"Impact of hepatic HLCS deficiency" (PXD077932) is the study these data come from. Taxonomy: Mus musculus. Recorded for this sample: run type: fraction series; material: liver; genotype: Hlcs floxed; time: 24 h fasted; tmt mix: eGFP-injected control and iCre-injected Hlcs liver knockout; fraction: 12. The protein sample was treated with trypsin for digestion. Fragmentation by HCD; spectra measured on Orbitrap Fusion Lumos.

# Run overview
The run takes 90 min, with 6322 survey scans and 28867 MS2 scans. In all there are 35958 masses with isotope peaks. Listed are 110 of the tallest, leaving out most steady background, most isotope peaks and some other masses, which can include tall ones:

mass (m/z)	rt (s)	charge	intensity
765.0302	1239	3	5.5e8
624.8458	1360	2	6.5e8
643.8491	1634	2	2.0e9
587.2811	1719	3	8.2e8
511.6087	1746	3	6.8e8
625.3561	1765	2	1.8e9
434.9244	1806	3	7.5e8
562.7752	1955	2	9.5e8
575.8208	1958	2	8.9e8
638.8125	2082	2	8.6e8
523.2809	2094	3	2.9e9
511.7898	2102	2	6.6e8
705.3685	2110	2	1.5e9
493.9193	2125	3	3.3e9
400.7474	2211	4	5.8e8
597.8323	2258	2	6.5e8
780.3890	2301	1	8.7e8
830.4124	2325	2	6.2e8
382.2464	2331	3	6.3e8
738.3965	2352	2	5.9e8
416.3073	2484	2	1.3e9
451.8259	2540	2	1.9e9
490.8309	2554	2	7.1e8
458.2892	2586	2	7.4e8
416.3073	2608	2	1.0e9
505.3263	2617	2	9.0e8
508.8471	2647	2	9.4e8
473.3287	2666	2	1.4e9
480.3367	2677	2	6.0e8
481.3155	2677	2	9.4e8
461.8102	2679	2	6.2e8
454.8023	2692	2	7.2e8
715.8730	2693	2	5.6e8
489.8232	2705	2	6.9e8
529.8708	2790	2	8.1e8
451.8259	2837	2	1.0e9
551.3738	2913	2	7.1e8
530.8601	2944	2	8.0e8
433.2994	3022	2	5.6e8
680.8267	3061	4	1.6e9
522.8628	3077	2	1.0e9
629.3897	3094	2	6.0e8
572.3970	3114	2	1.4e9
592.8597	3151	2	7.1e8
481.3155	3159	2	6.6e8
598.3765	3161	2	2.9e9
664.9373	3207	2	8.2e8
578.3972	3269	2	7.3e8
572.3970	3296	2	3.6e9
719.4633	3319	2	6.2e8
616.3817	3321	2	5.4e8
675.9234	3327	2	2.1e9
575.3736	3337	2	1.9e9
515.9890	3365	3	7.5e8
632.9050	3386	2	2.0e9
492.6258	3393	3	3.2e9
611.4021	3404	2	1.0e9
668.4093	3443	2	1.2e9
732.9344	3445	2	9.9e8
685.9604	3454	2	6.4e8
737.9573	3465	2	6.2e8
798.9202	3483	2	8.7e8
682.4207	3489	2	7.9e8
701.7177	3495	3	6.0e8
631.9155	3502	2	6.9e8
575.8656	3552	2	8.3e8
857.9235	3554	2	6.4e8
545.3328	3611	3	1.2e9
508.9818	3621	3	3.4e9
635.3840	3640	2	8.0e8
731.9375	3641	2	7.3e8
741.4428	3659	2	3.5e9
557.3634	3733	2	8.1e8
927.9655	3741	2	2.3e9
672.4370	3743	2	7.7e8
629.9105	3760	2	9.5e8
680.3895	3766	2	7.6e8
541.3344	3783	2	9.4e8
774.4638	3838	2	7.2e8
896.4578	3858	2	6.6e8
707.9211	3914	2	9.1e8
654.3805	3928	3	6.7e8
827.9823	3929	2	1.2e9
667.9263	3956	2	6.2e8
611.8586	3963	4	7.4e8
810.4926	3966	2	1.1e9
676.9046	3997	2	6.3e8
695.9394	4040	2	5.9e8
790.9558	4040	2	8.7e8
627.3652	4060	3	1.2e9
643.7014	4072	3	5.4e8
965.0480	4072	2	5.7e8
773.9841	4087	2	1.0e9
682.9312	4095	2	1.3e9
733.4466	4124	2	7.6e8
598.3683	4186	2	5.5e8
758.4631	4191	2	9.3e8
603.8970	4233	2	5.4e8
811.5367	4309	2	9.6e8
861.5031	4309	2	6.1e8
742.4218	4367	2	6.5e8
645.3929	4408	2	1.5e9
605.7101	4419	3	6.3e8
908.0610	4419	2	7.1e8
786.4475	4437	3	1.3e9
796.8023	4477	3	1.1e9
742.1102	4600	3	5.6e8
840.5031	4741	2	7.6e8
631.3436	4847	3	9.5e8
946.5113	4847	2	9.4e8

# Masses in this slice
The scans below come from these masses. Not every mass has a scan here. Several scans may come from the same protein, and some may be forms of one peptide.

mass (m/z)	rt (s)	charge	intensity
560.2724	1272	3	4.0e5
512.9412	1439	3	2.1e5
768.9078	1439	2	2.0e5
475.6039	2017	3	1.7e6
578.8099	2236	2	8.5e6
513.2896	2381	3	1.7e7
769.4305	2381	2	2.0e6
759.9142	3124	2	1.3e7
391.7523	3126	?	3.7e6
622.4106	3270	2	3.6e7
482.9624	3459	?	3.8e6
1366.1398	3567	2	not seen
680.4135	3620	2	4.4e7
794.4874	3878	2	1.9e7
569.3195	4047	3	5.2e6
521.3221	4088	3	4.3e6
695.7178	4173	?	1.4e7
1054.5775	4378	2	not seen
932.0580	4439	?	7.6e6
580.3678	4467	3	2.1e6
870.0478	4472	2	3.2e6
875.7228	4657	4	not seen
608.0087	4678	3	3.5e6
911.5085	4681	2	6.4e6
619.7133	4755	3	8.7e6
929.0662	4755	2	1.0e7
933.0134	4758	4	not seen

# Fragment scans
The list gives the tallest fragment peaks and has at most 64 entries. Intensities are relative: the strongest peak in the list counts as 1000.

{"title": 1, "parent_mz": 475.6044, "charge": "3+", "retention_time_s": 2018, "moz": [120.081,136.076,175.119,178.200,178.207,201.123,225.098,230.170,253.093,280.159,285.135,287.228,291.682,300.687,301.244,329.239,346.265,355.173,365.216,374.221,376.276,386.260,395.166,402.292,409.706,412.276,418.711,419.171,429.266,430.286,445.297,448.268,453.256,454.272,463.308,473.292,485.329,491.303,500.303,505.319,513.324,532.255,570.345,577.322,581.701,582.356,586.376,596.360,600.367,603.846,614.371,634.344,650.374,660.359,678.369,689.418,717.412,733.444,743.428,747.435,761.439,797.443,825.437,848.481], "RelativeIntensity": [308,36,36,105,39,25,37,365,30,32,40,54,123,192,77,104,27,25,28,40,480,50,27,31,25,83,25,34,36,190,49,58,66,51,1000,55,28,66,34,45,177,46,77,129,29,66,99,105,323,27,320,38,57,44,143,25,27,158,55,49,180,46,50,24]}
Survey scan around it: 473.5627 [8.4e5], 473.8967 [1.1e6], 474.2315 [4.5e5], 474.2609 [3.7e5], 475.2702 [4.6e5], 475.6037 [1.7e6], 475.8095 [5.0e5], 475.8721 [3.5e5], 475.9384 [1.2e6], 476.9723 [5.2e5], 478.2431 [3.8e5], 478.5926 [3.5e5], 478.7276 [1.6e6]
Proposed peptides:
  [+229.1629]-VTM[+15.9949]TFHSK[+229.1629] - high, 99%
Protein: Cysteine dioxygenase type 1 (Cdo1, P60334)
Ions assigned:
| m/z | ion |
|---|---|
| 120.081 | immonium F |
| 225.098 | int HS |
| 230.170 | whole tag |
| 285.135 | int FH |
| 291.682 | y3-H2O 2+ |
| 300.687 | y3 2+ |
| 301.244 | a1 |
| 329.239 | b1 |
| 365.216 | y4-H2O 2+ |
| 374.221 | y4 2+ |
| 376.276 | y1 |
| 402.292 | a2 |
| 412.276 | b2-H2O |
| 430.286 | b2 |
| 445.297 | y2-H2O |
| 454.272 | p-CH4SO 3+ |
| 463.308 | y2 |
| 513.324 | b3-CH4SO |
| 577.322 | b3 |
| 582.356 | y3-H2O |
| 600.367 | y3 |
| 614.371 | b4-CH4SO |
| 650.374 | a4 |
| 660.359 | b4-H2O |
| 678.369 | b4 |
| 747.435 | y4 |
| 761.439 | b5-CH4SO |
| 797.443 | a5 |
| 825.437 | b5 |
| 848.481 | y5 |

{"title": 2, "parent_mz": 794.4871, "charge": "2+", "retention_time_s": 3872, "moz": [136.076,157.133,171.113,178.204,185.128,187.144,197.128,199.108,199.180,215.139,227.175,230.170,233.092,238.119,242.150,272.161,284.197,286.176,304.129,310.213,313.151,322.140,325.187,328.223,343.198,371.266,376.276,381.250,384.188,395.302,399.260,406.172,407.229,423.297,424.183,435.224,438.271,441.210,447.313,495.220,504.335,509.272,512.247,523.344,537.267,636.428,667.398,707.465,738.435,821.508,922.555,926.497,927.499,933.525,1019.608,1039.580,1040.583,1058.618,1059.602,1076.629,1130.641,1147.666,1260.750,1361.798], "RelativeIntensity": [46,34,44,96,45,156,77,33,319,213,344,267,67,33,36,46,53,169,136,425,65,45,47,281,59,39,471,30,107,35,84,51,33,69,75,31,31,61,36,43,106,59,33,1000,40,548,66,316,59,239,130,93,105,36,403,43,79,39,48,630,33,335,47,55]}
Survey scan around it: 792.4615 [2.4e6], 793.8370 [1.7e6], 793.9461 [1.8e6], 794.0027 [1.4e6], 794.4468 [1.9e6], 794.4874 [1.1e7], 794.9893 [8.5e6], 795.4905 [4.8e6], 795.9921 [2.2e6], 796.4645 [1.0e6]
Proposed peptides:
  IITLAGPTNAIFK[+229.1629] - high, 99%
Protein: Poly(rC)-binding protein 2 (Pcbp2, Q61990)
Ions assigned:
| m/z | ion |
|---|---|
| 157.133 | int LA-CO |
| 171.113 | int PT-CO |
| 185.128 | int LA |
| 187.144 | int IT-CO |
| 197.128 | int IT-H2O |
| 199.108 | int PT |
| 199.180 | a2 |
| 215.139 | int IT |
| 227.175 | b2 |
| 230.170 | whole tag |
| 242.150 | int LAG |
| 286.176 | int TLA |
| 310.213 | b3-H2O |
| 313.151 | int PTN |
| 328.223 | b3 |
| 343.198 | int TLAG |
| 376.276 | y1 |
| 384.188 | int PTNA |
| 399.260 | int ITLA |
| 423.297 | b4-H2O |
| 523.344 | y2 |
| 636.428 | y3 |
| 707.465 | y4 |
| 821.508 | y5 |
| 922.555 | y6 |
| 1019.608 | y7 |
| 1058.618 | y8-H2O |
| 1059.602 | y8-NH3 |
| 1076.629 | y8 |
| 1130.641 | y9-NH3 |
| 1147.666 | y9 |
| 1260.750 | y10 |
| 1361.798 | y11 |

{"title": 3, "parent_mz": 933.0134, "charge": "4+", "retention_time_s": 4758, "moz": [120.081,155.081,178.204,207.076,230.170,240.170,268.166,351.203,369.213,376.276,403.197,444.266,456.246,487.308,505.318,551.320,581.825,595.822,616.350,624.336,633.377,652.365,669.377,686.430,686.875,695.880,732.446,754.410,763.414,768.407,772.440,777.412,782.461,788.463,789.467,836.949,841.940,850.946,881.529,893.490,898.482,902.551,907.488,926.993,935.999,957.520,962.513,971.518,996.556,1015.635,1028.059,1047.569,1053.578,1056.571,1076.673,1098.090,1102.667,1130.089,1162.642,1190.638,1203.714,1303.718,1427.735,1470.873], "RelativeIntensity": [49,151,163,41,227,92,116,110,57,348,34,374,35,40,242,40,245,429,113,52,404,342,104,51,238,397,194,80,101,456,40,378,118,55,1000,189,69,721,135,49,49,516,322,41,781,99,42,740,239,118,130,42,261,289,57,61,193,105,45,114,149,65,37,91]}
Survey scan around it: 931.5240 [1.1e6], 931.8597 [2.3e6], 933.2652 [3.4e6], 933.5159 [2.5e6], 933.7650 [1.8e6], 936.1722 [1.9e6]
Proposed peptides:
  [+229.1629]-VDPQLVDGHLSYFLGAIGM[+15.9949]PGLTSLIGVQEK[+229.1629] - high, 99%
Protein: Prostaglandin reductase 2 (Ptgr2, Q8VDQ1)
Ions assigned:
| m/z | ion |
|---|---|
| 120.081 | immonium F |
| 155.081 | int PG |
| 230.170 | whole tag |
| 268.166 | int PGL |
| 369.213 | int PGLT |
| 376.276 | y1 |
| 444.266 | b2 |
| 456.246 | int QLVD |
| 487.308 | y2-H2O |
| 505.318 | y2 |
| 595.822 | b9 2+ |
| 616.350 | y3-NH3 |
| 633.377 | y3 |
| 652.365 | b10 2+ |
| 669.377 | b4 |
| 686.875 | b11-H2O 2+ |
| 695.880 | b11 2+ |
| 732.446 | y4 |
| 768.407 | b12-H2O 2+ |
| 772.440 | y5-NH3 |
| 777.412 | b12 2+ |
| 782.461 | b5 |
| 789.467 | y5 |
| 841.940 | b13-H2O 2+ |
| 850.946 | b13 2+ |
| 881.529 | b6 |
| 898.482 | b14-H2O 2+ |
| 902.551 | y6 |
| 907.488 | b14 2+ |
| 926.993 | b15-H2O 2+ |
| 935.999 | b15 2+ |
| 962.513 | b16-H2O 2+ |
| 971.518 | b16 2+ |
| 996.556 | b7 |
| 1015.635 | y7 |
| 1028.059 | b17 2+ |
| 1047.569 | b18-H2O 2+ |
| 1053.578 | b8 |
| 1056.571 | b18 2+ |
| 1102.667 | y8 |
| 1130.089 | b19 2+ |
| 1162.642 | a9 |
| 1190.638 | b9 |
| 1203.714 | y9 |
| 1303.718 | b10 |
| 1470.873 | y12 |

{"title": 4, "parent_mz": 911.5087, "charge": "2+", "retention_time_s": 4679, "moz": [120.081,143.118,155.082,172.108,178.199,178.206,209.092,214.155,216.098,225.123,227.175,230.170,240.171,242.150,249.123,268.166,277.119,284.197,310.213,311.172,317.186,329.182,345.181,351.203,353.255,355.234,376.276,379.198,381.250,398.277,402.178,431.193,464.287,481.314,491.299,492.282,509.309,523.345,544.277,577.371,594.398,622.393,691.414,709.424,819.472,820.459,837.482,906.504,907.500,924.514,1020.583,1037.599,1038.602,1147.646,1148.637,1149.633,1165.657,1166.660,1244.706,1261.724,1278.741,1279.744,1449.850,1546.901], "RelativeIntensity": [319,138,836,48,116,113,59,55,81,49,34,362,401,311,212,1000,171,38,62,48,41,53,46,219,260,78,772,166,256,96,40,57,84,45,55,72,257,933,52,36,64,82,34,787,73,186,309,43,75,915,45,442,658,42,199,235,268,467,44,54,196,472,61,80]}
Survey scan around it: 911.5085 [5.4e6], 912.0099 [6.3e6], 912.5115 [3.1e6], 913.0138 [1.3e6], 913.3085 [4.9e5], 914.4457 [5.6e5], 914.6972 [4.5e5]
Proposed peptides:
  FEPGILQLSQWFK[+229.1629] - high, 99%
Protein: Prostaglandin reductase 2 (Ptgr2, Q8VDQ1)
Ions assigned:
| m/z | ion |
|---|---|
| 120.081 | immonium F |
| 155.082 | int PG |
| 214.155 | int LQ-CO |
| 216.098 | int SQ |
| 227.175 | int IL |
| 230.170 | whole tag |
| 242.150 | int LQ |
| 249.123 | a2 |
| 268.166 | int PGI |
| 277.119 | b2 |
| 284.197 | int GIL |
| 311.172 | int QLS-H2O |
| 329.182 | int QLS |
| 355.234 | int ILQ |
| 376.276 | y1 |
| 381.250 | int PGIL |
| 402.178 | int SQW |
| 431.193 | b4 |
| 509.309 | int PGILQ |
| 523.345 | y2 |
| 544.277 | b5 |
| 622.393 | int PGILQL |
| 691.414 | y3-H2O |
| 709.424 | y3 |
| 819.472 | y4-H2O |
| 820.459 | y4-NH3 |
| 837.482 | y4 |
| 906.504 | y5-H2O |
| 924.514 | y5 |
| 1037.599 | y6 |
| 1147.646 | y7-H2O |
| 1148.637 | y7-NH3 |
| 1149.633 | y7-NH3 isotope |
| 1165.657 | y7 |
| 1261.724 | y8-NH3 |
| 1278.741 | y8 |

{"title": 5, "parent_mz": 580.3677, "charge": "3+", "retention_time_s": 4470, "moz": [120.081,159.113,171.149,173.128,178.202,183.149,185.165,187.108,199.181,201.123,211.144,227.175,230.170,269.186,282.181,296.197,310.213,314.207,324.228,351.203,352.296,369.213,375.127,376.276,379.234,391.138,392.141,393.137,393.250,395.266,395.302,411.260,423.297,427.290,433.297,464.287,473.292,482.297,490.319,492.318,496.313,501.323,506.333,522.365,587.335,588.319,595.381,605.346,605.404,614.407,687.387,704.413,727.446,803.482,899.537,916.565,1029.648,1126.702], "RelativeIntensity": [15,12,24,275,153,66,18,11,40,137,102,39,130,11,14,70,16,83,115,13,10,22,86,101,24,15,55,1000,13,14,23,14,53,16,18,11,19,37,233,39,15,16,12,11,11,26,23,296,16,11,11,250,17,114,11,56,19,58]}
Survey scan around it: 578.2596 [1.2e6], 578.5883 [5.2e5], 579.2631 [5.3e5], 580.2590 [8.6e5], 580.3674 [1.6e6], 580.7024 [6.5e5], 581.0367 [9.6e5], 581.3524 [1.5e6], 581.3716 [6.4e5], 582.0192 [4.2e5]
Proposed peptides:
  SILLSVPLLVVDNK[+229.1629] - high, 99%
Protein: Coatomer subunit alpha (Copa, Q8CIE6)
Ions assigned:
| m/z | ion |
|---|---|
| 159.113 | int SV-CO |
| 173.128 | a2 |
| 183.149 | int PL-CO |
| 187.108 | int SV |
| 199.181 | int IL-CO |
| 201.123 | b2 |
| 211.144 | int PL |
| 227.175 | int IL |
| 230.170 | whole tag |
| 296.197 | b3-H2O |
| 310.213 | int VPL |
| 314.207 | b3 |
| 324.228 | int PLL |
| 376.276 | y1 |
| 423.297 | int VPLL |
| 427.290 | b4 |
| 473.292 | y2-NH3 |
| 490.319 | y2 |
| 496.313 | b5-H2O |
| 522.365 | int PLLVV |
| 587.335 | y3-H2O |
| 588.319 | y3-NH3 |
| 595.381 | b6-H2O |
| 605.346 | y3 |
| 687.387 | y4-NH3 |
| 704.413 | y4 |
| 803.482 | y5 |
| 899.537 | y6-NH3 |
| 916.565 | y6 |
| 1029.648 | y7 |
| 1126.702 | y8 |

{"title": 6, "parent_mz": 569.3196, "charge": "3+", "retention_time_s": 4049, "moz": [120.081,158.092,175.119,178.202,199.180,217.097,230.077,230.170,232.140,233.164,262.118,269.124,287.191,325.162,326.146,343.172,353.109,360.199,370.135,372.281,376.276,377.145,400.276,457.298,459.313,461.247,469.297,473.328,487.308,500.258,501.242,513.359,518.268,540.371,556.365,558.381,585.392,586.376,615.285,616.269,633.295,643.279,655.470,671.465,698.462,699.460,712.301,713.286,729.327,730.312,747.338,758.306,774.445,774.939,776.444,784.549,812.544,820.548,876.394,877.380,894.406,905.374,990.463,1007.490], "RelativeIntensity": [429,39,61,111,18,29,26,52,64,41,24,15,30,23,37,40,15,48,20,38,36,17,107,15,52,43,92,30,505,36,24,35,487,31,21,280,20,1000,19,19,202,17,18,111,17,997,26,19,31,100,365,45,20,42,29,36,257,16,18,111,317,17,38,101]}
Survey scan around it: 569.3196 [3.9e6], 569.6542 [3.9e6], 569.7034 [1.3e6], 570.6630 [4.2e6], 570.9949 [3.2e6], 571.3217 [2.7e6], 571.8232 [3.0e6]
Proposed peptides:
  [+229.1629]-GLSVLLFNDGTQGR - high, 99%
Protein: Phosphoacetylglucosamine mutase (Pgm3, Q9CYR6)
Ions assigned:
| m/z | ion |
|---|---|
| 120.081 | immonium F |
| 158.092 | y1-NH3 |
| 175.119 | y1 |
| 230.077 | int ND |
| 230.170 | whole tag |
| 232.140 | y2 |
| 262.118 | int FN |
| 287.191 | b1 |
| 343.172 | y3-NH3 |
| 360.199 | y3 |
| 372.281 | a2 |
| 377.145 | int FND |
| 400.276 | b2 |
| 459.313 | a3 |
| 461.247 | y4 |
| 469.297 | b3-H2O |
| 487.308 | b3 |
| 500.258 | y5-H2O |
| 501.242 | y5-NH3 |
| 518.268 | y5 |
| 558.381 | a4 |
| 586.376 | b4 |
| 615.285 | y6-H2O |
| 616.269 | y6-NH3 |
| 633.295 | y6 |
| 671.465 | a5 |
| 699.460 | b5 |
| 729.327 | y7-H2O |
| 730.312 | y7-NH3 |
| 747.338 | y7 |
| 784.549 | a6 |
| 812.544 | b6 |
| 876.394 | y8-H2O |
| 877.380 | y8-NH3 |
| 894.406 | y8 |
| 990.463 | y9-NH3 |
| 1007.490 | y9 |

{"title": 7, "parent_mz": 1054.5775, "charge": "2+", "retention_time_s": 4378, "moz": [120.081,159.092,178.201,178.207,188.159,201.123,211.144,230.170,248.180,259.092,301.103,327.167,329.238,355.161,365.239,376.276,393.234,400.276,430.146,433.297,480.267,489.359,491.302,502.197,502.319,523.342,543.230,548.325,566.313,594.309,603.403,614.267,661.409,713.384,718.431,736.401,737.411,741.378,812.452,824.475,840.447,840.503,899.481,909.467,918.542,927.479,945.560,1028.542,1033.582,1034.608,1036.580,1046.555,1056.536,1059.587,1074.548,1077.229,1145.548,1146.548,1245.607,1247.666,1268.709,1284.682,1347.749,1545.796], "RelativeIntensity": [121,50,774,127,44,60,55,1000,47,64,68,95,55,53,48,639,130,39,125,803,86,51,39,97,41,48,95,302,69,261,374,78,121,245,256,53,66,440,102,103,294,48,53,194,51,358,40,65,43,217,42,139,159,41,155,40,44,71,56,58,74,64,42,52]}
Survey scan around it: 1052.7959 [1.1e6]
Proposed peptides:
  [+229.1629]-YSNFVSFPLYLN[+0.9840]GK[+229.1629] - high, 99%
Protein: Heat shock protein 75 kDa, mitochondrial (Trap1, Q9CQN1)
Ions assigned:
| m/z | ion |
|---|---|
| 120.081 | immonium F |
| 211.144 | int PL |
| 230.170 | whole tag |
| 365.239 | a1 |
| 376.276 | y1 |
| 393.234 | b1 |
| 433.297 | y2 |
| 480.267 | b2 |
| 548.325 | y3 |
| 566.313 | a3 |
| 594.309 | b3 |
| 661.409 | y4 |
| 713.384 | a4 |
| 741.378 | b4 |
| 812.452 | a5 |
| 824.475 | y5 |
| 840.447 | b5 |
| 899.481 | a6 |
| 909.467 | b6-H2O |
| 927.479 | b6 |
| 1034.608 | y7 |
| 1046.555 | a7 |
| 1056.536 | b7-H2O |
| 1074.548 | b7 |
| 1268.709 | y9 |
| 1284.682 | b9 |

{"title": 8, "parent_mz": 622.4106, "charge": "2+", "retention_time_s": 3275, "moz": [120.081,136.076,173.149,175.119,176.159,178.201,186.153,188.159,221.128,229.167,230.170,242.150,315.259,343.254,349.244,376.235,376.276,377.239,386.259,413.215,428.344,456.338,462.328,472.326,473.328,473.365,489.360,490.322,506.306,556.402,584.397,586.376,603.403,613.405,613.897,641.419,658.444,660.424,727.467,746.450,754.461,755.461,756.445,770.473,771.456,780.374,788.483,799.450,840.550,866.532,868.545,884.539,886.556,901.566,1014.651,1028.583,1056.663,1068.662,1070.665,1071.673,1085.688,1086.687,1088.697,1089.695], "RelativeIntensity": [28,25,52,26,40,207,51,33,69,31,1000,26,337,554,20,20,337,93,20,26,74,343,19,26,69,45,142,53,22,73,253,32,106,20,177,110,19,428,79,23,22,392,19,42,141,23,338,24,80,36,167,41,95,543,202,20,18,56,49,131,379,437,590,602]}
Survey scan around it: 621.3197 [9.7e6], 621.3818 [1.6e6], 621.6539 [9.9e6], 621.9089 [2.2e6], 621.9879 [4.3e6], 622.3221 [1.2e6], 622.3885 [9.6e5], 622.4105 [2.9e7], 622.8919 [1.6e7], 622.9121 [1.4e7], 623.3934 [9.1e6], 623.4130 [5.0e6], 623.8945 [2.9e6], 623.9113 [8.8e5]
Proposed peptides:
  [+229.1629]-LLQGNLK[+229.1629] - high, 99%
Protein: Cysteine dioxygenase type 1 (Cdo1, P60334)
Ions assigned:
| m/z | ion |
|---|---|
| 230.170 | whole tag |
| 242.150 | int LQ |
| 315.259 | a1 |
| 343.254 | b1 |
| 376.276 | y1 |
| 413.215 | int LQGN |
| 428.344 | a2 |
| 456.338 | b2 |
| 489.360 | y2 |
| 556.402 | a3 |
| 584.397 | b3 |
| 586.376 | y3-NH3 |
| 603.403 | y3 |
| 613.405 | p-H2O 2+ |
| 613.897 | p-NH3 2+ |
| 641.419 | b4 |
| 660.424 | y4 |
| 727.467 | a5 |
| 755.461 | b5 |
| 771.456 | y5-NH3 |
| 788.483 | y5 |
| 840.550 | a6 |
| 868.545 | b6 |
| 884.539 | y6-NH3 |
| 901.566 | y6 |

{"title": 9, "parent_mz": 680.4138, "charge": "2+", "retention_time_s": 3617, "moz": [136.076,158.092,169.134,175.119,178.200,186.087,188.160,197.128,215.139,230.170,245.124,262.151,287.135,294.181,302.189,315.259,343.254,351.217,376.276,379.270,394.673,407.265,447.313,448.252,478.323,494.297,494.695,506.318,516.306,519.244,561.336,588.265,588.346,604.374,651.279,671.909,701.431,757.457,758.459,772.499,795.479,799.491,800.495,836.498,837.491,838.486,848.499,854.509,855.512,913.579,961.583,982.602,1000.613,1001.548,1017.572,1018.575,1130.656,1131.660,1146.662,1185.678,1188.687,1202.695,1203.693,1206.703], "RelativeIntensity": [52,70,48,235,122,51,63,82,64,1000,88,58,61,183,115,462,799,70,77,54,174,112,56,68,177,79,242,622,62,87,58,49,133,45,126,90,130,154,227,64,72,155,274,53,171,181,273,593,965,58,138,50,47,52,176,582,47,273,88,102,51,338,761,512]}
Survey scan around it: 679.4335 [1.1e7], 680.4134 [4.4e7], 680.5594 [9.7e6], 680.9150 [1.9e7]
Proposed peptides:
  [+229.1629]-LYPPVISVSR - high, 99%
Protein: Cytochrome P450 4A14 (Cyp4a14, O35728)
Ions assigned:
| m/z | ion |
|---|---|
| 136.076 | immonium Y |
| 158.092 | y1-NH3 |
| 175.119 | y1 |
| 230.170 | whole tag |
| 245.124 | y2-NH3 |
| 262.151 | y2 |
| 294.181 | int PPV |
| 315.259 | a1 |
| 343.254 | b1 |
| 407.265 | int PPVI |
| 448.252 | y4 |
| 478.323 | a2 |
| 494.297 | int PPVIS |
| 506.318 | b2 |
| 561.336 | y5 |
| 757.457 | y7 |
| 799.491 | b5 |
| 836.498 | y8-H2O |
| 837.491 | y8-NH3 |
| 854.509 | y8 |
| 1017.572 | y9 |

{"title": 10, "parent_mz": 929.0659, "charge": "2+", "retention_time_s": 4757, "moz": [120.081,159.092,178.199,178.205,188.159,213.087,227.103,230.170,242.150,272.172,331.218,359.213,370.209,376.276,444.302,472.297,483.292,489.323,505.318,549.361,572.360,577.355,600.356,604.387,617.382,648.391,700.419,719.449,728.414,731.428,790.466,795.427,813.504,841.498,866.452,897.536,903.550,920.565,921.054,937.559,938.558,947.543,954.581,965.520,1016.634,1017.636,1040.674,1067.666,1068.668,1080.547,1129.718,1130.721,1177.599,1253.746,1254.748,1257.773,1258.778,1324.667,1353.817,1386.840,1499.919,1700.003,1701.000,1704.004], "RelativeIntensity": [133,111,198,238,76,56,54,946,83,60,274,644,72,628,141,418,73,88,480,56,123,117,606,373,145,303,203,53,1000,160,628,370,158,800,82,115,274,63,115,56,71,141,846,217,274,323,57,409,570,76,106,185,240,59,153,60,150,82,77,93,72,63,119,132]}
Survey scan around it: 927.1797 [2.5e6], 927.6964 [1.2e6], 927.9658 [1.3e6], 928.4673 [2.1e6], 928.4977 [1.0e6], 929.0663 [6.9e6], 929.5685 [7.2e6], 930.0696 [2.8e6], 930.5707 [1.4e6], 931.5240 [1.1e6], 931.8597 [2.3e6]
Proposed peptides:
  [+229.1629]-ELQQILIWVEK[+229.1629] - high, 99%
Protein: Cytochrome P450 4A14 (Cyp4a14, O35728)
Ions assigned:
| m/z | ion |
|---|---|
| 159.092 | immonium W |
| 230.170 | whole tag |
| 242.150 | int LQ |
| 331.218 | a1 |
| 359.213 | b1 |
| 370.209 | int LQQ |
| 376.276 | y1 |
| 444.302 | a2 |
| 472.297 | b2 |
| 483.292 | int LQQI |
| 505.318 | y2 |
| 572.360 | a3 |
| 600.356 | b3 |
| 604.387 | y3 |
| 700.419 | a4 |
| 728.414 | b4 |
| 790.466 | y4 |
| 813.504 | a5 |
| 841.498 | b5 |
| 903.550 | y5 |
| 937.559 | b6-NH3 |
| 954.581 | b6 |
| 1016.634 | y6 |
| 1017.636 | y6 isotope |
| 1067.666 | b7 |
| 1129.718 | y7 |
| 1253.746 | b8 |
| 1257.773 | y8 |

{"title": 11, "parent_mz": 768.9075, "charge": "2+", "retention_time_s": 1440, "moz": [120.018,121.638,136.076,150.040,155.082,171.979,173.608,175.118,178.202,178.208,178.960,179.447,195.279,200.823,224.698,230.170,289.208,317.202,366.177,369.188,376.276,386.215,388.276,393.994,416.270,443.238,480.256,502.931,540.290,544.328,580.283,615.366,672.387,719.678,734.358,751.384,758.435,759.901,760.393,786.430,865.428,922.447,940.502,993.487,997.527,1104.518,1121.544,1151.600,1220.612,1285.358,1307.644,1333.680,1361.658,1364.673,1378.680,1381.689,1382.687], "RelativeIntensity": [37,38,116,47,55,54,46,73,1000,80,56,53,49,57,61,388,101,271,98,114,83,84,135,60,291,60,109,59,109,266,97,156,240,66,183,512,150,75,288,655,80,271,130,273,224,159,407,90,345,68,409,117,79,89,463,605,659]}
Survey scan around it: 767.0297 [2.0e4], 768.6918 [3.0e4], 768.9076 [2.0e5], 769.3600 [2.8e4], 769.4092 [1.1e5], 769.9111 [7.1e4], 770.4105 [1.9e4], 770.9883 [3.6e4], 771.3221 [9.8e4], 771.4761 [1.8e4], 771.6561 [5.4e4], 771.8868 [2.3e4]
Proposed peptides:
  [+229.1629]-SVQAGNPGGPGPGGR - high, 99%
Protein: Far upstream element-binding protein 1 (Fubp1, Q91WJ8)
Ions assigned:
| m/z | ion |
|---|---|
| 155.082 | int PG |
| 175.118 | y1 |
| 230.170 | whole tag |
| 289.208 | a1 |
| 317.202 | b1 |
| 366.177 | int PGGPG |
| 369.188 | y4-NH3 |
| 386.215 | y4 |
| 388.276 | a2 |
| 416.270 | b2 |
| 443.238 | y5 |
| 540.290 | y6 |
| 544.328 | b3 |
| 580.283 | y7-NH3 |
| 615.366 | b4 |
| 672.387 | b5 |
| 734.358 | y9-NH3 |
| 751.384 | y9 |
| 758.435 | a6 |
| 759.901 | p-H2O 2+ |
| 760.393 | p-NH3 2+ |
| 786.430 | b6 |
| 865.428 | y10 |
| 922.447 | y11 |
| 940.502 | b8 |
| 993.487 | y12 |
| 997.527 | b9 |
| 1104.518 | y13-NH3 |
| 1121.544 | y13 |
| 1151.600 | b11 |
| 1220.612 | y14 |

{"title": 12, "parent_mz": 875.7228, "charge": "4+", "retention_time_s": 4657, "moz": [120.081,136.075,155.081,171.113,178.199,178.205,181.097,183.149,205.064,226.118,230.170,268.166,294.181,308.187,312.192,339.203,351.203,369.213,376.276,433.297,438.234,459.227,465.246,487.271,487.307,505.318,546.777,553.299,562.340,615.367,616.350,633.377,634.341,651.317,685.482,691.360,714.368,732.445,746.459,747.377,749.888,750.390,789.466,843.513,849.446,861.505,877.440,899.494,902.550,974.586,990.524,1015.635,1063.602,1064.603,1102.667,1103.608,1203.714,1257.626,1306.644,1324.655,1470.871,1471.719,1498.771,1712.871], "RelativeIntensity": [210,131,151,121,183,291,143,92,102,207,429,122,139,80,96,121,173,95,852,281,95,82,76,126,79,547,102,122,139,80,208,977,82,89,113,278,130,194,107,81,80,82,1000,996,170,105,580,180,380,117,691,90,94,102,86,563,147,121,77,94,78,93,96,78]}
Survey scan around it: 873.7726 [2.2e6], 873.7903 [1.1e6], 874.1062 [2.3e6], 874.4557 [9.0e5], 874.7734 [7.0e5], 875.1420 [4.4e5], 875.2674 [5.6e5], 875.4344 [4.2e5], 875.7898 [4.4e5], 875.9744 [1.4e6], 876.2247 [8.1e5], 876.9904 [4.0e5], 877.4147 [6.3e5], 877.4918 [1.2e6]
Against scan 3, this peptide measures about 229.16 Da lighter. The peaks in common include that scan's y3, y4, y5, y6, y7, y8, y9 and y12. Moved by the same mass: scan 3's b5 to 553.299.
Proposed peptides:
  VDPQLVDGHLSYFLGAIGM[+15.9949]PGLTSLIGVQEK[+229.1629] - medium, 80%
  VDPQLVDGHLSYFLGAIGMP[+15.9949]GLTSLIGVQEK[+229.1629] - very low, 10%
Same sequence; the site is what is uncertain.
Protein: Prostaglandin reductase 2 (Ptgr2, Q8VDQ1)
Ions assigned for the first candidate:
| m/z | ion |
|---|---|
| 120.081 | immonium F |
| 136.075 | immonium Y |
| 155.081 | int PG |
| 171.113 | int LG |
| 205.064 | int GM[+15.9949] |
| 226.118 | int PQ |
| 230.170 | whole tag |
| 268.166 | int PGL |
| 308.187 | y3-H2O 2+ |
| 339.203 | int PQL |
| 369.213 | int PGLT |
| 376.276 | y1 |
| 487.307 | y2-H2O |
| 505.318 | y2 |
| 553.299 | b5 |
| 615.367 | y3-H2O |
| 616.350 | y3-NH3 |
| 633.377 | y3 |
| 732.445 | y4 |
| 789.466 | y5 |
| 902.550 | y6 |
| 1015.635 | y7 |
| 1102.667 | y8 |
| 1203.714 | y9 |
| 1306.644 | b12-H2O |
| 1324.655 | b12 |
| 1470.871 | y12 |
| 1471.719 | b13 |
| 1712.871 | b16 |

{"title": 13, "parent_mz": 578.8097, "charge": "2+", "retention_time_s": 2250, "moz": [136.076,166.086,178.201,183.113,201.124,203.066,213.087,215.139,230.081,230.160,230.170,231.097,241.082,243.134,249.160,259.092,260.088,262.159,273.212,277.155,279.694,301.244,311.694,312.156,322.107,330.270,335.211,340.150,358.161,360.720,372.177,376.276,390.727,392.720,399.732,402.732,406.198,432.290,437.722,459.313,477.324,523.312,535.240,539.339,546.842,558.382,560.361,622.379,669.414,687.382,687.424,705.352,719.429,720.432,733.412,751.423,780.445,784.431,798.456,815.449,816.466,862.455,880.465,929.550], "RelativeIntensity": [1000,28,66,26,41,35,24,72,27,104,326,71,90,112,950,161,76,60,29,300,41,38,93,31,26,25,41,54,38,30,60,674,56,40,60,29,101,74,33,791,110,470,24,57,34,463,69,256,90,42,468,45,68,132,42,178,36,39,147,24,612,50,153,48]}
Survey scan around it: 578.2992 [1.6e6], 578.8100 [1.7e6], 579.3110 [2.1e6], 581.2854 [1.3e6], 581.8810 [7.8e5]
Proposed peptides:
  YLEEVM[+15.9949]K[+229.1629] - high, 99%
Protein: Phosphoacetylglucosamine mutase (Pgm3, Q9CYR6)
Ions assigned:
| m/z | ion |
|---|---|
| 136.076 | immonium Y |
| 215.139 | int LE-CO |
| 230.170 | whole tag |
| 231.097 | int EE-CO |
| 241.082 | int EE-H2O |
| 243.134 | int LE |
| 249.160 | a2 |
| 259.092 | int EE |
| 277.155 | b2 |
| 340.150 | int EEV-H2O |
| 358.161 | int EEV |
| 372.177 | int LEE |
| 376.276 | y1 |
| 406.198 | b3 |
| 459.313 | y2-CH4SO |
| 523.312 | y2 |
| 535.240 | b4 |
| 558.382 | y3-CH4SO |
| 622.379 | y3 |
| 687.424 | y4-CH4SO |
| 733.412 | y4-H2O |
| 751.423 | y4 |
| 816.466 | y5-CH4SO |
| 862.455 | y5-H2O |
| 880.465 | y5 |
| 929.550 | y6-CH4SO |

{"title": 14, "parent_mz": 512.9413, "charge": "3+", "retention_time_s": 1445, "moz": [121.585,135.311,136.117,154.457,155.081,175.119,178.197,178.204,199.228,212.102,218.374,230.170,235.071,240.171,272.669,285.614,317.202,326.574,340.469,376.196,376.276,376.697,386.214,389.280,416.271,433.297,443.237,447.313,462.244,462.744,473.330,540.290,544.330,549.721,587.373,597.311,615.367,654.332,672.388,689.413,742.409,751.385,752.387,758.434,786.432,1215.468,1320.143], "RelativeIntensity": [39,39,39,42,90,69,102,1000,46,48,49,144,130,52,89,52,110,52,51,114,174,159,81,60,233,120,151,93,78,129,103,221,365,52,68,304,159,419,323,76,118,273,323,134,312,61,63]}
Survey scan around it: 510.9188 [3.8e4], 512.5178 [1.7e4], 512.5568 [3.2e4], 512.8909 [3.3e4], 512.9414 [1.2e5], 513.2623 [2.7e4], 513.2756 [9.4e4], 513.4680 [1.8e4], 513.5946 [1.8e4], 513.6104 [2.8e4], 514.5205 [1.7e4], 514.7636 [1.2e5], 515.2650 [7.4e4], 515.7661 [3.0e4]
The same neutral mass as scan 11, in a different charge state and at about the same time. The peaks in common include scan 11's b4, b5, b6, y1, y4, y5, y6 and y9.
Proposed peptides:
  [+229.1629]-SVQAGNPGGPGPGGR - high, 99%
Protein: Far upstream element-binding protein 1 (Fubp1, Q91WJ8)
Ions assigned:
| m/z | ion |
|---|---|
| 155.081 | int PG |
| 175.119 | y1 |
| 212.102 | int NP |
| 230.170 | whole tag |
| 317.202 | b1 |
| 376.196 | y9 2+ |
| 386.214 | y4 |
| 416.271 | b2 |
| 443.237 | y5 |
| 540.290 | y6 |
| 544.330 | b3 |
| 587.373 | a4 |
| 597.311 | y7 |
| 615.367 | b4 |
| 654.332 | y8 |
| 672.388 | b5 |
| 751.385 | y9 |
| 758.434 | a6 |
| 786.432 | b6 |

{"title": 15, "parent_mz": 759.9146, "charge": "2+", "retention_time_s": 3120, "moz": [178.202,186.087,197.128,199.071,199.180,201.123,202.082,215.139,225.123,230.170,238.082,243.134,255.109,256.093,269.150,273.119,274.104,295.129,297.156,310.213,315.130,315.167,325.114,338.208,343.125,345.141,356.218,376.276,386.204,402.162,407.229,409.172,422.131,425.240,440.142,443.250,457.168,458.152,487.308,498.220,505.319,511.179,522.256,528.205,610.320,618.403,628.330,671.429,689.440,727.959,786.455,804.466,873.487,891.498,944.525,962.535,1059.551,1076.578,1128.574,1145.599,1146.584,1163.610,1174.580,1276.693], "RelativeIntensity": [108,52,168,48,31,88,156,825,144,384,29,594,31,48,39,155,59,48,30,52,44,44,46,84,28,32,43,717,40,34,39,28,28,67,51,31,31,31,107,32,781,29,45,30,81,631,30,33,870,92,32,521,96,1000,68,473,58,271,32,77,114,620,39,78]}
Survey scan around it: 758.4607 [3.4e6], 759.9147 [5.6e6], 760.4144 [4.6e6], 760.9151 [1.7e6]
Proposed peptides:
  ELISNASDALEK[+229.1629] - high, 99%
Protein: Heat shock protein 75 kDa, mitochondrial (Trap1, Q9CQN1)
Ions assigned:
| m/z | ion |
|---|---|
| 186.087 | int NA |
| 201.123 | int IS |
| 202.082 | int SN |
| 215.139 | a2 |
| 225.123 | b2-H2O |
| 230.170 | whole tag |
| 243.134 | b2 |
| 255.109 | int SNA-H2O |
| 256.093 | int ASD-H2O |
| 273.119 | int SNA |
| 274.104 | int ASD |
| 297.156 | int ISN-H2O |
| 315.167 | int ISN |
| 338.208 | b3-H2O |
| 345.141 | int ASDA |
| 356.218 | b3 |
| 376.276 | y1 |
| 386.204 | int ISNA |
| 425.240 | b4-H2O |
| 443.250 | b4 |
| 487.308 | y2-H2O |
| 505.319 | y2 |
| 610.320 | b6-H2O |
| 618.403 | y3 |
| 628.330 | b6 |
| 671.429 | y4-H2O |
| 689.440 | y4 |
| 786.455 | y5-H2O |
| 804.466 | y5 |
| 873.487 | y6-H2O |
| 891.498 | y6 |
| 944.525 | y7-H2O |
| 962.535 | y7 |
| 1059.551 | y8-NH3 |
| 1076.578 | y8 |
| 1145.599 | y9-H2O |
| 1146.584 | y9-NH3 |
| 1163.610 | y9 |
| 1276.693 | y10 |

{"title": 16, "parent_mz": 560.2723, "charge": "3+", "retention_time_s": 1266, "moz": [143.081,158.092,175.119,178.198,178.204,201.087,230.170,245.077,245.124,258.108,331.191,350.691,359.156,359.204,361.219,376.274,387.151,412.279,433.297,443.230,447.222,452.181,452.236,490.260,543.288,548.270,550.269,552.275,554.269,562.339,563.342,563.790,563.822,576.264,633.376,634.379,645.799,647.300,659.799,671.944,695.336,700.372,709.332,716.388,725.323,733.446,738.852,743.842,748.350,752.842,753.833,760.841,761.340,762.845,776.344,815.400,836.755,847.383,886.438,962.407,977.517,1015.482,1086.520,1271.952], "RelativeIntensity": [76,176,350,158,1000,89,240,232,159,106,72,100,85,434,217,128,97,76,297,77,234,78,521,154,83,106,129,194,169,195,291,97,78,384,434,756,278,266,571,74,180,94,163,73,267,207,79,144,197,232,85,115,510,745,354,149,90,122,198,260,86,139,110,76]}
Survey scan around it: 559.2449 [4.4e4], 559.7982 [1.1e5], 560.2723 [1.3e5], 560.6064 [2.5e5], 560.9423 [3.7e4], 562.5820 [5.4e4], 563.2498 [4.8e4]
Proposed peptides:
  [+229.1629]-GC[+57.0215]EAEADRAEVSR - high, 99%
Protein: RRP12-like protein (Rrp12, Q6P5B0)
Ions assigned:
| m/z | ion |
|---|---|
| 158.092 | y1-NH3 |
| 175.119 | y1 |
| 201.087 | int EA |
| 230.170 | whole tag |
| 245.124 | y2-NH3 |
| 350.691 | y6-NH3 2+ |
| 359.204 | y6 2+ |
| 361.219 | y3 |
| 387.151 | int AEAD |
| 443.230 | y8-H2O 2+ |
| 447.222 | b2 |
| 452.236 | y8 2+ |
| 490.260 | y4 |
| 543.288 | y5-H2O |
| 548.270 | a3 |
| 552.275 | y10 2+ |
| 554.269 | p-H2O 3+ |
| 576.264 | b3 |
| 647.300 | b4 |
| 659.799 | b10 2+ |
| 700.372 | y6-NH3 |
| 709.332 | b11 2+ |
| 743.842 | b12-H2O 2+ |
| 748.350 | a5 |
| 752.842 | b12 2+ |
| 776.344 | b5 |
| 815.400 | y7-NH3 |
| 847.383 | b6 |
| 886.438 | y8-NH3 |
| 962.407 | b7 |
| 1015.482 | y9-NH3 |
| 1086.520 | y10-NH3 |

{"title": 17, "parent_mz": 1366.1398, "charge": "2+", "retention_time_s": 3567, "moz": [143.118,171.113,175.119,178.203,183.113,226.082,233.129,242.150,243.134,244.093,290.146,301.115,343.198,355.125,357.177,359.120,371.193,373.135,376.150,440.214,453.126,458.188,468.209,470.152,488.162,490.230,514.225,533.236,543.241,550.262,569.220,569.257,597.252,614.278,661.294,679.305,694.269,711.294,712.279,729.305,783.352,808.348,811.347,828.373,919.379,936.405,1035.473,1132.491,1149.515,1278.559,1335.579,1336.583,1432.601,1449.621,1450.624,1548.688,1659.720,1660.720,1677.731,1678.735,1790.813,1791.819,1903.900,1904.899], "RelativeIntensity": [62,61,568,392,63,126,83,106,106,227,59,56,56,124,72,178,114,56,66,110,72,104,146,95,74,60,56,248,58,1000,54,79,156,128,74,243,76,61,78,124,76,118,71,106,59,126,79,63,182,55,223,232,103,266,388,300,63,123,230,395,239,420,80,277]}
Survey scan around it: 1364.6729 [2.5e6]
Proposed peptides:
  AGLENEDVIIEVNGENVQEEPYDR - high, 99%
Protein: Na(+)/H(+) exchange regulatory cofactor NHE-RF3 (Pdzk1, Q9JIL4)
Ions assigned:
| m/z | ion |
|---|---|
| 143.118 | int GL-CO |
| 171.113 | int GL |
| 175.119 | y1 |
| 226.082 | int EN-H2O |
| 242.150 | b3 |
| 243.134 | int LE |
| 244.093 | int EN |
| 290.146 | y2 |
| 301.115 | int NGE |
| 343.198 | a4 |
| 355.125 | int ENE-H2O |
| 357.177 | int LEN |
| 359.120 | int NED |
| 371.193 | b4 |
| 373.135 | int ENE |
| 376.150 | int PYD |
| 458.188 | int NEDV |
| 468.209 | b5-NH3 |
| 488.162 | int ENED |
| 533.236 | y4-NH3 |
| 550.262 | y4 |
| 597.252 | b6-NH3 |
| 614.278 | b6 |
| 661.294 | y5-H2O |
| 679.305 | y5 |
| 711.294 | b7-H2O |
| 712.279 | b7-NH3 |
| 729.305 | b7 |
| 808.348 | y6 |
| 811.347 | b8-NH3 |
| 828.373 | b8 |
| 919.379 | y7-NH3 |
| 936.405 | y7 |
| 1035.473 | y8 |
| 1132.491 | y9-NH3 |
| 1149.515 | y9 |
| 1278.559 | y10 |
| 1335.579 | y11 |
| 1336.583 | y11 isotope |
| 1432.601 | y12-NH3 |
| 1449.621 | y12 |
| 1450.624 | y12 isotope |
| 1548.688 | y13 |
| 1659.720 | y14-H2O |
| 1660.720 | y14-NH3 |
| 1677.731 | y14 |
| 1678.735 | y14 isotope |
| 1790.813 | y15 |
| 1791.819 | y15 isotope |
| 1903.900 | y16 |

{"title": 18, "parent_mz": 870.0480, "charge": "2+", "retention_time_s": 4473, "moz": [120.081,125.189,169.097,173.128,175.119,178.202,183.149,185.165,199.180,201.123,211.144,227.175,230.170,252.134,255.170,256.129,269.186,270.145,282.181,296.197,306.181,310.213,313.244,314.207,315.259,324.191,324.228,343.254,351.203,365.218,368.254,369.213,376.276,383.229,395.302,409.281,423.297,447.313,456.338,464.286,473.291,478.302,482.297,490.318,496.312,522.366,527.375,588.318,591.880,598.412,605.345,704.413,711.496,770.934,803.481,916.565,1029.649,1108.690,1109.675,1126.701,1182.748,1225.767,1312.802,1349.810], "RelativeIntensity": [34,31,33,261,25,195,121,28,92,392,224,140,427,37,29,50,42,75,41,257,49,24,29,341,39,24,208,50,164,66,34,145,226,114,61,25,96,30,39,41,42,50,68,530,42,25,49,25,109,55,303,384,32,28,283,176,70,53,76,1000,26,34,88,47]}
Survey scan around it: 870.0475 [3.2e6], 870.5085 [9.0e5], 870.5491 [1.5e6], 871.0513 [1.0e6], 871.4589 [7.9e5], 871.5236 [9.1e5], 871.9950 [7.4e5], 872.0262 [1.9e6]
Same neutral mass as scan 5, in a different charge state and at about the same time. Recurring here: that scan's y1, y2, y3, y4, y5, y6, y7 and y8.
Proposed peptides:
  SILLSVPLLVVDNK[+229.1629] - high, 99%
Protein: Coatomer subunit alpha (Copa, Q8CIE6)
Ions assigned:
| m/z | ion |
|---|---|
| 173.128 | a2 |
| 183.149 | int PL-CO |
| 199.180 | int IL-CO |
| 201.123 | b2 |
| 211.144 | int PL |
| 227.175 | int IL |
| 230.170 | whole tag |
| 296.197 | b3-H2O |
| 310.213 | int VPL |
| 314.207 | b3 |
| 324.228 | int PLL |
| 376.276 | y1 |
| 409.281 | b4-H2O |
| 423.297 | int VPLL |
| 473.291 | y2-NH3 |
| 490.318 | y2 |
| 496.312 | b5-H2O |
| 522.366 | int PLLVV |
| 588.318 | y3-NH3 |
| 605.345 | y3 |
| 704.413 | y4 |
| 803.481 | y5 |
| 916.565 | y6 |
| 1029.649 | y7 |
| 1108.690 | y8-H2O |
| 1109.675 | y8-NH3 |
| 1126.701 | y8 |
| 1225.767 | y9 |
| 1312.802 | y10 |

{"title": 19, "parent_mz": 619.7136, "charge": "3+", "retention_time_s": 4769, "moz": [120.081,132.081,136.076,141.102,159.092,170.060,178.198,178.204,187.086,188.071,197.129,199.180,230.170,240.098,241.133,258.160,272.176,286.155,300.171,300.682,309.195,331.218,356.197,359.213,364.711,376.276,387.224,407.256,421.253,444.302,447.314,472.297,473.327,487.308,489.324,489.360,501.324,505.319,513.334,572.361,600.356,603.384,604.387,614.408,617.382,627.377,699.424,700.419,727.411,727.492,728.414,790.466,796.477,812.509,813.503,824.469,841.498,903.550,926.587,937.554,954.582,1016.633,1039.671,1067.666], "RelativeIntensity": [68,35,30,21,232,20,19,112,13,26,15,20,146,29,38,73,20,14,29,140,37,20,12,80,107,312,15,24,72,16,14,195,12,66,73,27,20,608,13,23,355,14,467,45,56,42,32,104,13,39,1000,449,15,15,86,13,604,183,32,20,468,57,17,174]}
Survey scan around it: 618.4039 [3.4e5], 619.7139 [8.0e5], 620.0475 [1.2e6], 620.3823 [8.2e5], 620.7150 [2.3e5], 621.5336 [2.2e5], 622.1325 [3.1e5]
The same neutral mass as scan 10, at another charge and at about the same time. Shared peaks include that scan's b6, b7, y1, y2, y3, y4, y5 and y6.
Proposed peptides:
  [+229.1629]-ELQQILIWVEK[+229.1629] - high, 99%
Protein: Cytochrome P450 4A14 (Cyp4a14, O35728)
Ions assigned:
| m/z | ion |
|---|---|
| 159.092 | immonium W |
| 230.170 | whole tag |
| 258.160 | int WV-CO |
| 272.176 | int IW-CO |
| 286.155 | int WV |
| 300.171 | int IW |
| 331.218 | a1 |
| 359.213 | b1 |
| 376.276 | y1 |
| 387.224 | y4-NH3 2+ |
| 444.302 | a2 |
| 472.297 | b2 |
| 487.308 | y2-H2O |
| 505.319 | y2 |
| 572.361 | a3 |
| 600.356 | b3 |
| 604.387 | y3 |
| 700.419 | a4 |
| 728.414 | b4 |
| 790.466 | y4 |
| 813.503 | a5 |
| 824.469 | b5-NH3 |
| 841.498 | b5 |
| 903.550 | y5 |
| 926.587 | a6 |
| 937.554 | b6-NH3 |
| 954.582 | b6 |
| 1016.633 | y6 |
| 1039.671 | a7 |
| 1067.666 | b7 |

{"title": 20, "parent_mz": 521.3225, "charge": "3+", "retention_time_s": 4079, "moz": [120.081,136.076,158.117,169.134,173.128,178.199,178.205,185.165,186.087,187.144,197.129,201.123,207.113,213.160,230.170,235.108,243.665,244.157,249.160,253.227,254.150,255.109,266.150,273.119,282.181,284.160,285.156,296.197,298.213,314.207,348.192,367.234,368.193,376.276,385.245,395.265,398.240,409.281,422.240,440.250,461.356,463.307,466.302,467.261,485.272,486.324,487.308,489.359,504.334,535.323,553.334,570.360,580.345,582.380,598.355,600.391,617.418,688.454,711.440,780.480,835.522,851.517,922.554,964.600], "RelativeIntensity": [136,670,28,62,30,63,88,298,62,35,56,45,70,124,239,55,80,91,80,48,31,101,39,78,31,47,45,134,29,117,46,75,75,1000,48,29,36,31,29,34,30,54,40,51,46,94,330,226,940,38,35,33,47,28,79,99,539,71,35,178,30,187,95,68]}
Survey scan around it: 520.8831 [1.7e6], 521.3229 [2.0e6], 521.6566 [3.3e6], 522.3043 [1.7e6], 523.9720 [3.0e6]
Proposed peptides:
  LVGQSIIAYLQK[+229.1629] - high, 99%
Protein: Coatomer subunit alpha (Copa, Q8CIE6)
Ions assigned:
| m/z | ion |
|---|---|
| 136.076 | immonium Y |
| 173.128 | int SI-CO |
| 185.165 | a2 |
| 186.087 | int GQ |
| 201.123 | int SI |
| 207.113 | int AY-CO |
| 213.160 | b2 |
| 230.170 | whole tag |
| 235.108 | int AY |
| 244.157 | y2-NH3 2+ |
| 255.109 | int GQS-H2O |
| 273.119 | int GQS |
| 285.156 | int VGQ |
| 296.197 | int SII-H2O |
| 298.213 | int IIA |
| 314.207 | int SII |
| 348.192 | int IAY |
| 376.276 | y1 |
| 385.245 | int SIIA |
| 398.240 | b4 |
| 467.261 | b5-H2O |
| 485.272 | b5 |
| 486.324 | y2-H2O |
| 487.308 | y2-NH3 |
| 504.334 | y2 |
| 570.360 | a6 |
| 580.345 | b6-H2O |
| 598.355 | b6 |
| 600.391 | y3-NH3 |
| 617.418 | y3 |
| 711.440 | b7 |
| 780.480 | y4 |
| 851.517 | y5 |
| 964.600 | y6 |

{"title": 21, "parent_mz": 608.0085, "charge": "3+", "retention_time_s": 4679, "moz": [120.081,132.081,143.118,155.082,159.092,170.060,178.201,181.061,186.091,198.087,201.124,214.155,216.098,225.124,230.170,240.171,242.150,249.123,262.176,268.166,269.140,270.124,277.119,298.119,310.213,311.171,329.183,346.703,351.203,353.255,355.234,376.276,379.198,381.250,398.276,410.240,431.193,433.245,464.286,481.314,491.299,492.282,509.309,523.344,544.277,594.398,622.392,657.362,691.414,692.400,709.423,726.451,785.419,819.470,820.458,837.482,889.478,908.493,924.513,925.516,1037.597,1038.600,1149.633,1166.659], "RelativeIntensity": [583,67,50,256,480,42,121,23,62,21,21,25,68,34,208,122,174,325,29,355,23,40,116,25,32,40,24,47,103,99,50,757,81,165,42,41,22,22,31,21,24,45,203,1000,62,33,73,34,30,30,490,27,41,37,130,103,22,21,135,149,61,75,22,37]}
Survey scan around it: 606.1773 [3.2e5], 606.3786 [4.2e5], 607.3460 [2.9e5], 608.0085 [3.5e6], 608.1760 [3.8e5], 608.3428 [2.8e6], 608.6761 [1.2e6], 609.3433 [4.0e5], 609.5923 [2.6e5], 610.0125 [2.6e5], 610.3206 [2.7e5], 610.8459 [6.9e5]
The same neutral mass as scan 4, in a different charge state and at about the same time. The peaks in common include scan 4's b4, b5, y1, y2, y3, y4, y5 and y6.
Proposed peptides:
  FEPGILQLSQWFK[+229.1629] - high, 99%
Protein: Prostaglandin reductase 2 (Ptgr2, Q8VDQ1)
Ions assigned:
| m/z | ion |
|---|---|
| 120.081 | immonium F |
| 155.082 | int PG |
| 159.092 | immonium W |
| 198.087 | int SQ-H2O |
| 201.124 | int LS |
| 214.155 | int LQ-CO |
| 216.098 | int SQ |
| 230.170 | whole tag |
| 242.150 | int LQ |
| 249.123 | a2 |
| 262.176 | y2 2+ |
| 268.166 | int PGI |
| 277.119 | b2 |
| 311.171 | int QLS-H2O |
| 329.183 | int QLS |
| 346.703 | y3-NH3 2+ |
| 355.234 | int ILQ |
| 376.276 | y1 |
| 381.250 | int PGIL |
| 431.193 | b4 |
| 509.309 | int PGILQ |
| 523.344 | y2 |
| 544.277 | b5 |
| 622.392 | int PGILQL |
| 657.362 | b6 |
| 691.414 | y3-H2O |
| 692.400 | y3-NH3 |
| 709.423 | y3 |
| 785.419 | b7 |
| 819.470 | y4-H2O |
| 820.458 | y4-NH3 |
| 837.482 | y4 |
| 924.513 | y5 |
| 925.516 | y5 isotope |
| 1037.597 | y6 |
| 1038.600 | y6 isotope |

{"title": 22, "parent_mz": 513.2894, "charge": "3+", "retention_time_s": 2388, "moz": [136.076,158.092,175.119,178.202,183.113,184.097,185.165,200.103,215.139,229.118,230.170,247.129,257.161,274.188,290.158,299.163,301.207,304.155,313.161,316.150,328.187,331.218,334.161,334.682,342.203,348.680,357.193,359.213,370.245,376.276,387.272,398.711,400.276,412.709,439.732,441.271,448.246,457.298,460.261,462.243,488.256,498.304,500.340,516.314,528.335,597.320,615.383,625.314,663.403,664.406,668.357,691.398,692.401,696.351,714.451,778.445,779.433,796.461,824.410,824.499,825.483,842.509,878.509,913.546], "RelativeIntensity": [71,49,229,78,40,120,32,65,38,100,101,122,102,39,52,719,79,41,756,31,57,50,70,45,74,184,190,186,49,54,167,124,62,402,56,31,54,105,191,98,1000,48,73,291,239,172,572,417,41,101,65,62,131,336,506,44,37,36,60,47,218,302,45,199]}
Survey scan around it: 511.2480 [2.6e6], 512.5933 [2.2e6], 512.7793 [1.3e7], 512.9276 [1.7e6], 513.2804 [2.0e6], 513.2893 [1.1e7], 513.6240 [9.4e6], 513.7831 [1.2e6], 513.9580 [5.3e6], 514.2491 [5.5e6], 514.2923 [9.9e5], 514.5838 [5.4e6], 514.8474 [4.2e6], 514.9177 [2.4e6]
Proposed peptides:
  [+229.1629]-EEHAQVVELVR - high, 99%
Protein: Na(+)/H(+) exchange regulatory cofactor NHE-RF3 (Pdzk1, Q9JIL4)
Ions assigned:
| m/z | ion |
|---|---|
| 158.092 | y1-NH3 |
| 175.119 | y1 |
| 200.103 | int AQ |
| 229.118 | int VE |
| 230.170 | whole tag |
| 257.161 | y2-NH3 |
| 274.188 | y2 |
| 304.155 | b3-H2O 2+ |
| 313.161 | b3 2+ |
| 328.187 | int VVE |
| 331.218 | a1 |
| 342.203 | int VEL |
| 348.680 | b4 2+ |
| 359.213 | b1 |
| 370.245 | y3-NH3 |
| 387.272 | y3 |
| 412.709 | b5 2+ |
| 441.271 | int VVEL |
| 460.261 | a2 |
| 462.243 | b6 2+ |
| 488.256 | b2 |
| 498.304 | y4-H2O |
| 516.314 | y4 |
| 597.320 | a3 |
| 615.383 | y5 |
| 625.314 | b3 |
| 668.357 | a4 |
| 696.351 | b4 |
| 714.451 | y6 |
| 824.410 | b5 |
| 824.499 | y7-H2O |
| 825.483 | y7-NH3 |
| 842.509 | y7 |
| 913.546 | y8 |

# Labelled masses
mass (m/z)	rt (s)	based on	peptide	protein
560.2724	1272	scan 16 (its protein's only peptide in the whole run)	[+229.1629]-GC[+57.0215]EAEADRAEVSR	Rrp12 (rests on one peptide)
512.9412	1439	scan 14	[+229.1629]-SVQAGNPGGPGPGGR	Fubp1
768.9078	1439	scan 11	[+229.1629]-SVQAGNPGGPGPGGR	Fubp1
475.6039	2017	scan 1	[+229.1629]-VTM[+15.9949]TFHSK[+229.1629]	Cdo1
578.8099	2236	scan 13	YLEEVM[+15.9949]K[+229.1629]	Pgm3
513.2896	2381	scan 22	[+229.1629]-EEHAQVVELVR	Pdzk1
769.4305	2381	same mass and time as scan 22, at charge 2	[+229.1629]-EEHAQVVELVR	Pdzk1
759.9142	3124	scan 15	ELISNASDALEK[+229.1629]	Trap1
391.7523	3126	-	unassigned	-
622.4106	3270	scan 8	[+229.1629]-LLQGNLK[+229.1629]	Cdo1
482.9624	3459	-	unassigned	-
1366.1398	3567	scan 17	AGLENEDVIIEVNGENVQEEPYDR	Pdzk1
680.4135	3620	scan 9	[+229.1629]-LYPPVISVSR	Cyp4a14
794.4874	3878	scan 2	IITLAGPTNAIFK[+229.1629]	Pcbp2
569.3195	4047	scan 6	[+229.1629]-GLSVLLFNDGTQGR	Pgm3
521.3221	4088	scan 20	LVGQSIIAYLQK[+229.1629]	Copa
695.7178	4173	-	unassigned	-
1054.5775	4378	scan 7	[+229.1629]-YSNFVSFPLYLN[+0.9840]GK[+229.1629]	Trap1
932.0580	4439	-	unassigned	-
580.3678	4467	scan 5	SILLSVPLLVVDNK[+229.1629]	Copa
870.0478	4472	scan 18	SILLSVPLLVVDNK[+229.1629]	Copa
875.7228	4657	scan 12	VDPQLVDGHLSYFLGAIGM[+15.9949]PGLTSLIGVQEK[+229.1629] (site uncertain)	Ptgr2
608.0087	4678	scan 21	FEPGILQLSQWFK[+229.1629]	Ptgr2
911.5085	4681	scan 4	FEPGILQLSQWFK[+229.1629]	Ptgr2
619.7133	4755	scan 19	[+229.1629]-ELQQILIWVEK[+229.1629]	Cyp4a14
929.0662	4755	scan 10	[+229.1629]-ELQQILIWVEK[+229.1629]	Cyp4a14
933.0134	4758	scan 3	[+229.1629]-VDPQLVDGHLSYFLGAIGM[+15.9949]PGLTSLIGVQEK[+229.1629]	Ptgr2

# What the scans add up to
- Scans 1 and 8: 2 peptides of Cysteine dioxygenase type 1 (Cdo1, P60334). These scans cover residues 97-103 and 177-184 of its 200 residues.
- Scans 3, 4, 12 and 21: 2 peptides of Prostaglandin reductase 2 (Ptgr2, Q8VDQ1). These scans cover residues 117-147 and 296-308 of its 351 residues.
- Scans 5, 18 and 20: 2 peptides of Coatomer subunit alpha (Copa, Q8CIE6). These scans cover residues 620-631 and 1031-1044 of its 1224 residues.
- Scans 6 and 13: 2 peptides of Phosphoacetylglucosamine mutase (Pgm3, Q9CYR6). These scans cover residues 231-244 and 337-343 of its 542 residues.
- Scans 7 and 15: 2 peptides of Heat shock protein 75 kDa, mitochondrial (Trap1, Q9CQN1). These scans cover residues 117-128 and 279-292 of its 706 residues.
- Scans 9, 10 and 19: 2 peptides of Cytochrome P450 4A14 (Cyp4a14, O35728). These scans cover residues 68-78 and 379-388 of its 507 residues.
- Scans 17 and 22: 2 peptides of Na(+)/H(+) exchange regulatory cofactor NHE-RF3 (Pdzk1, Q9JIL4). These scans cover residues 66-76 and 415-438 of its 519 residues.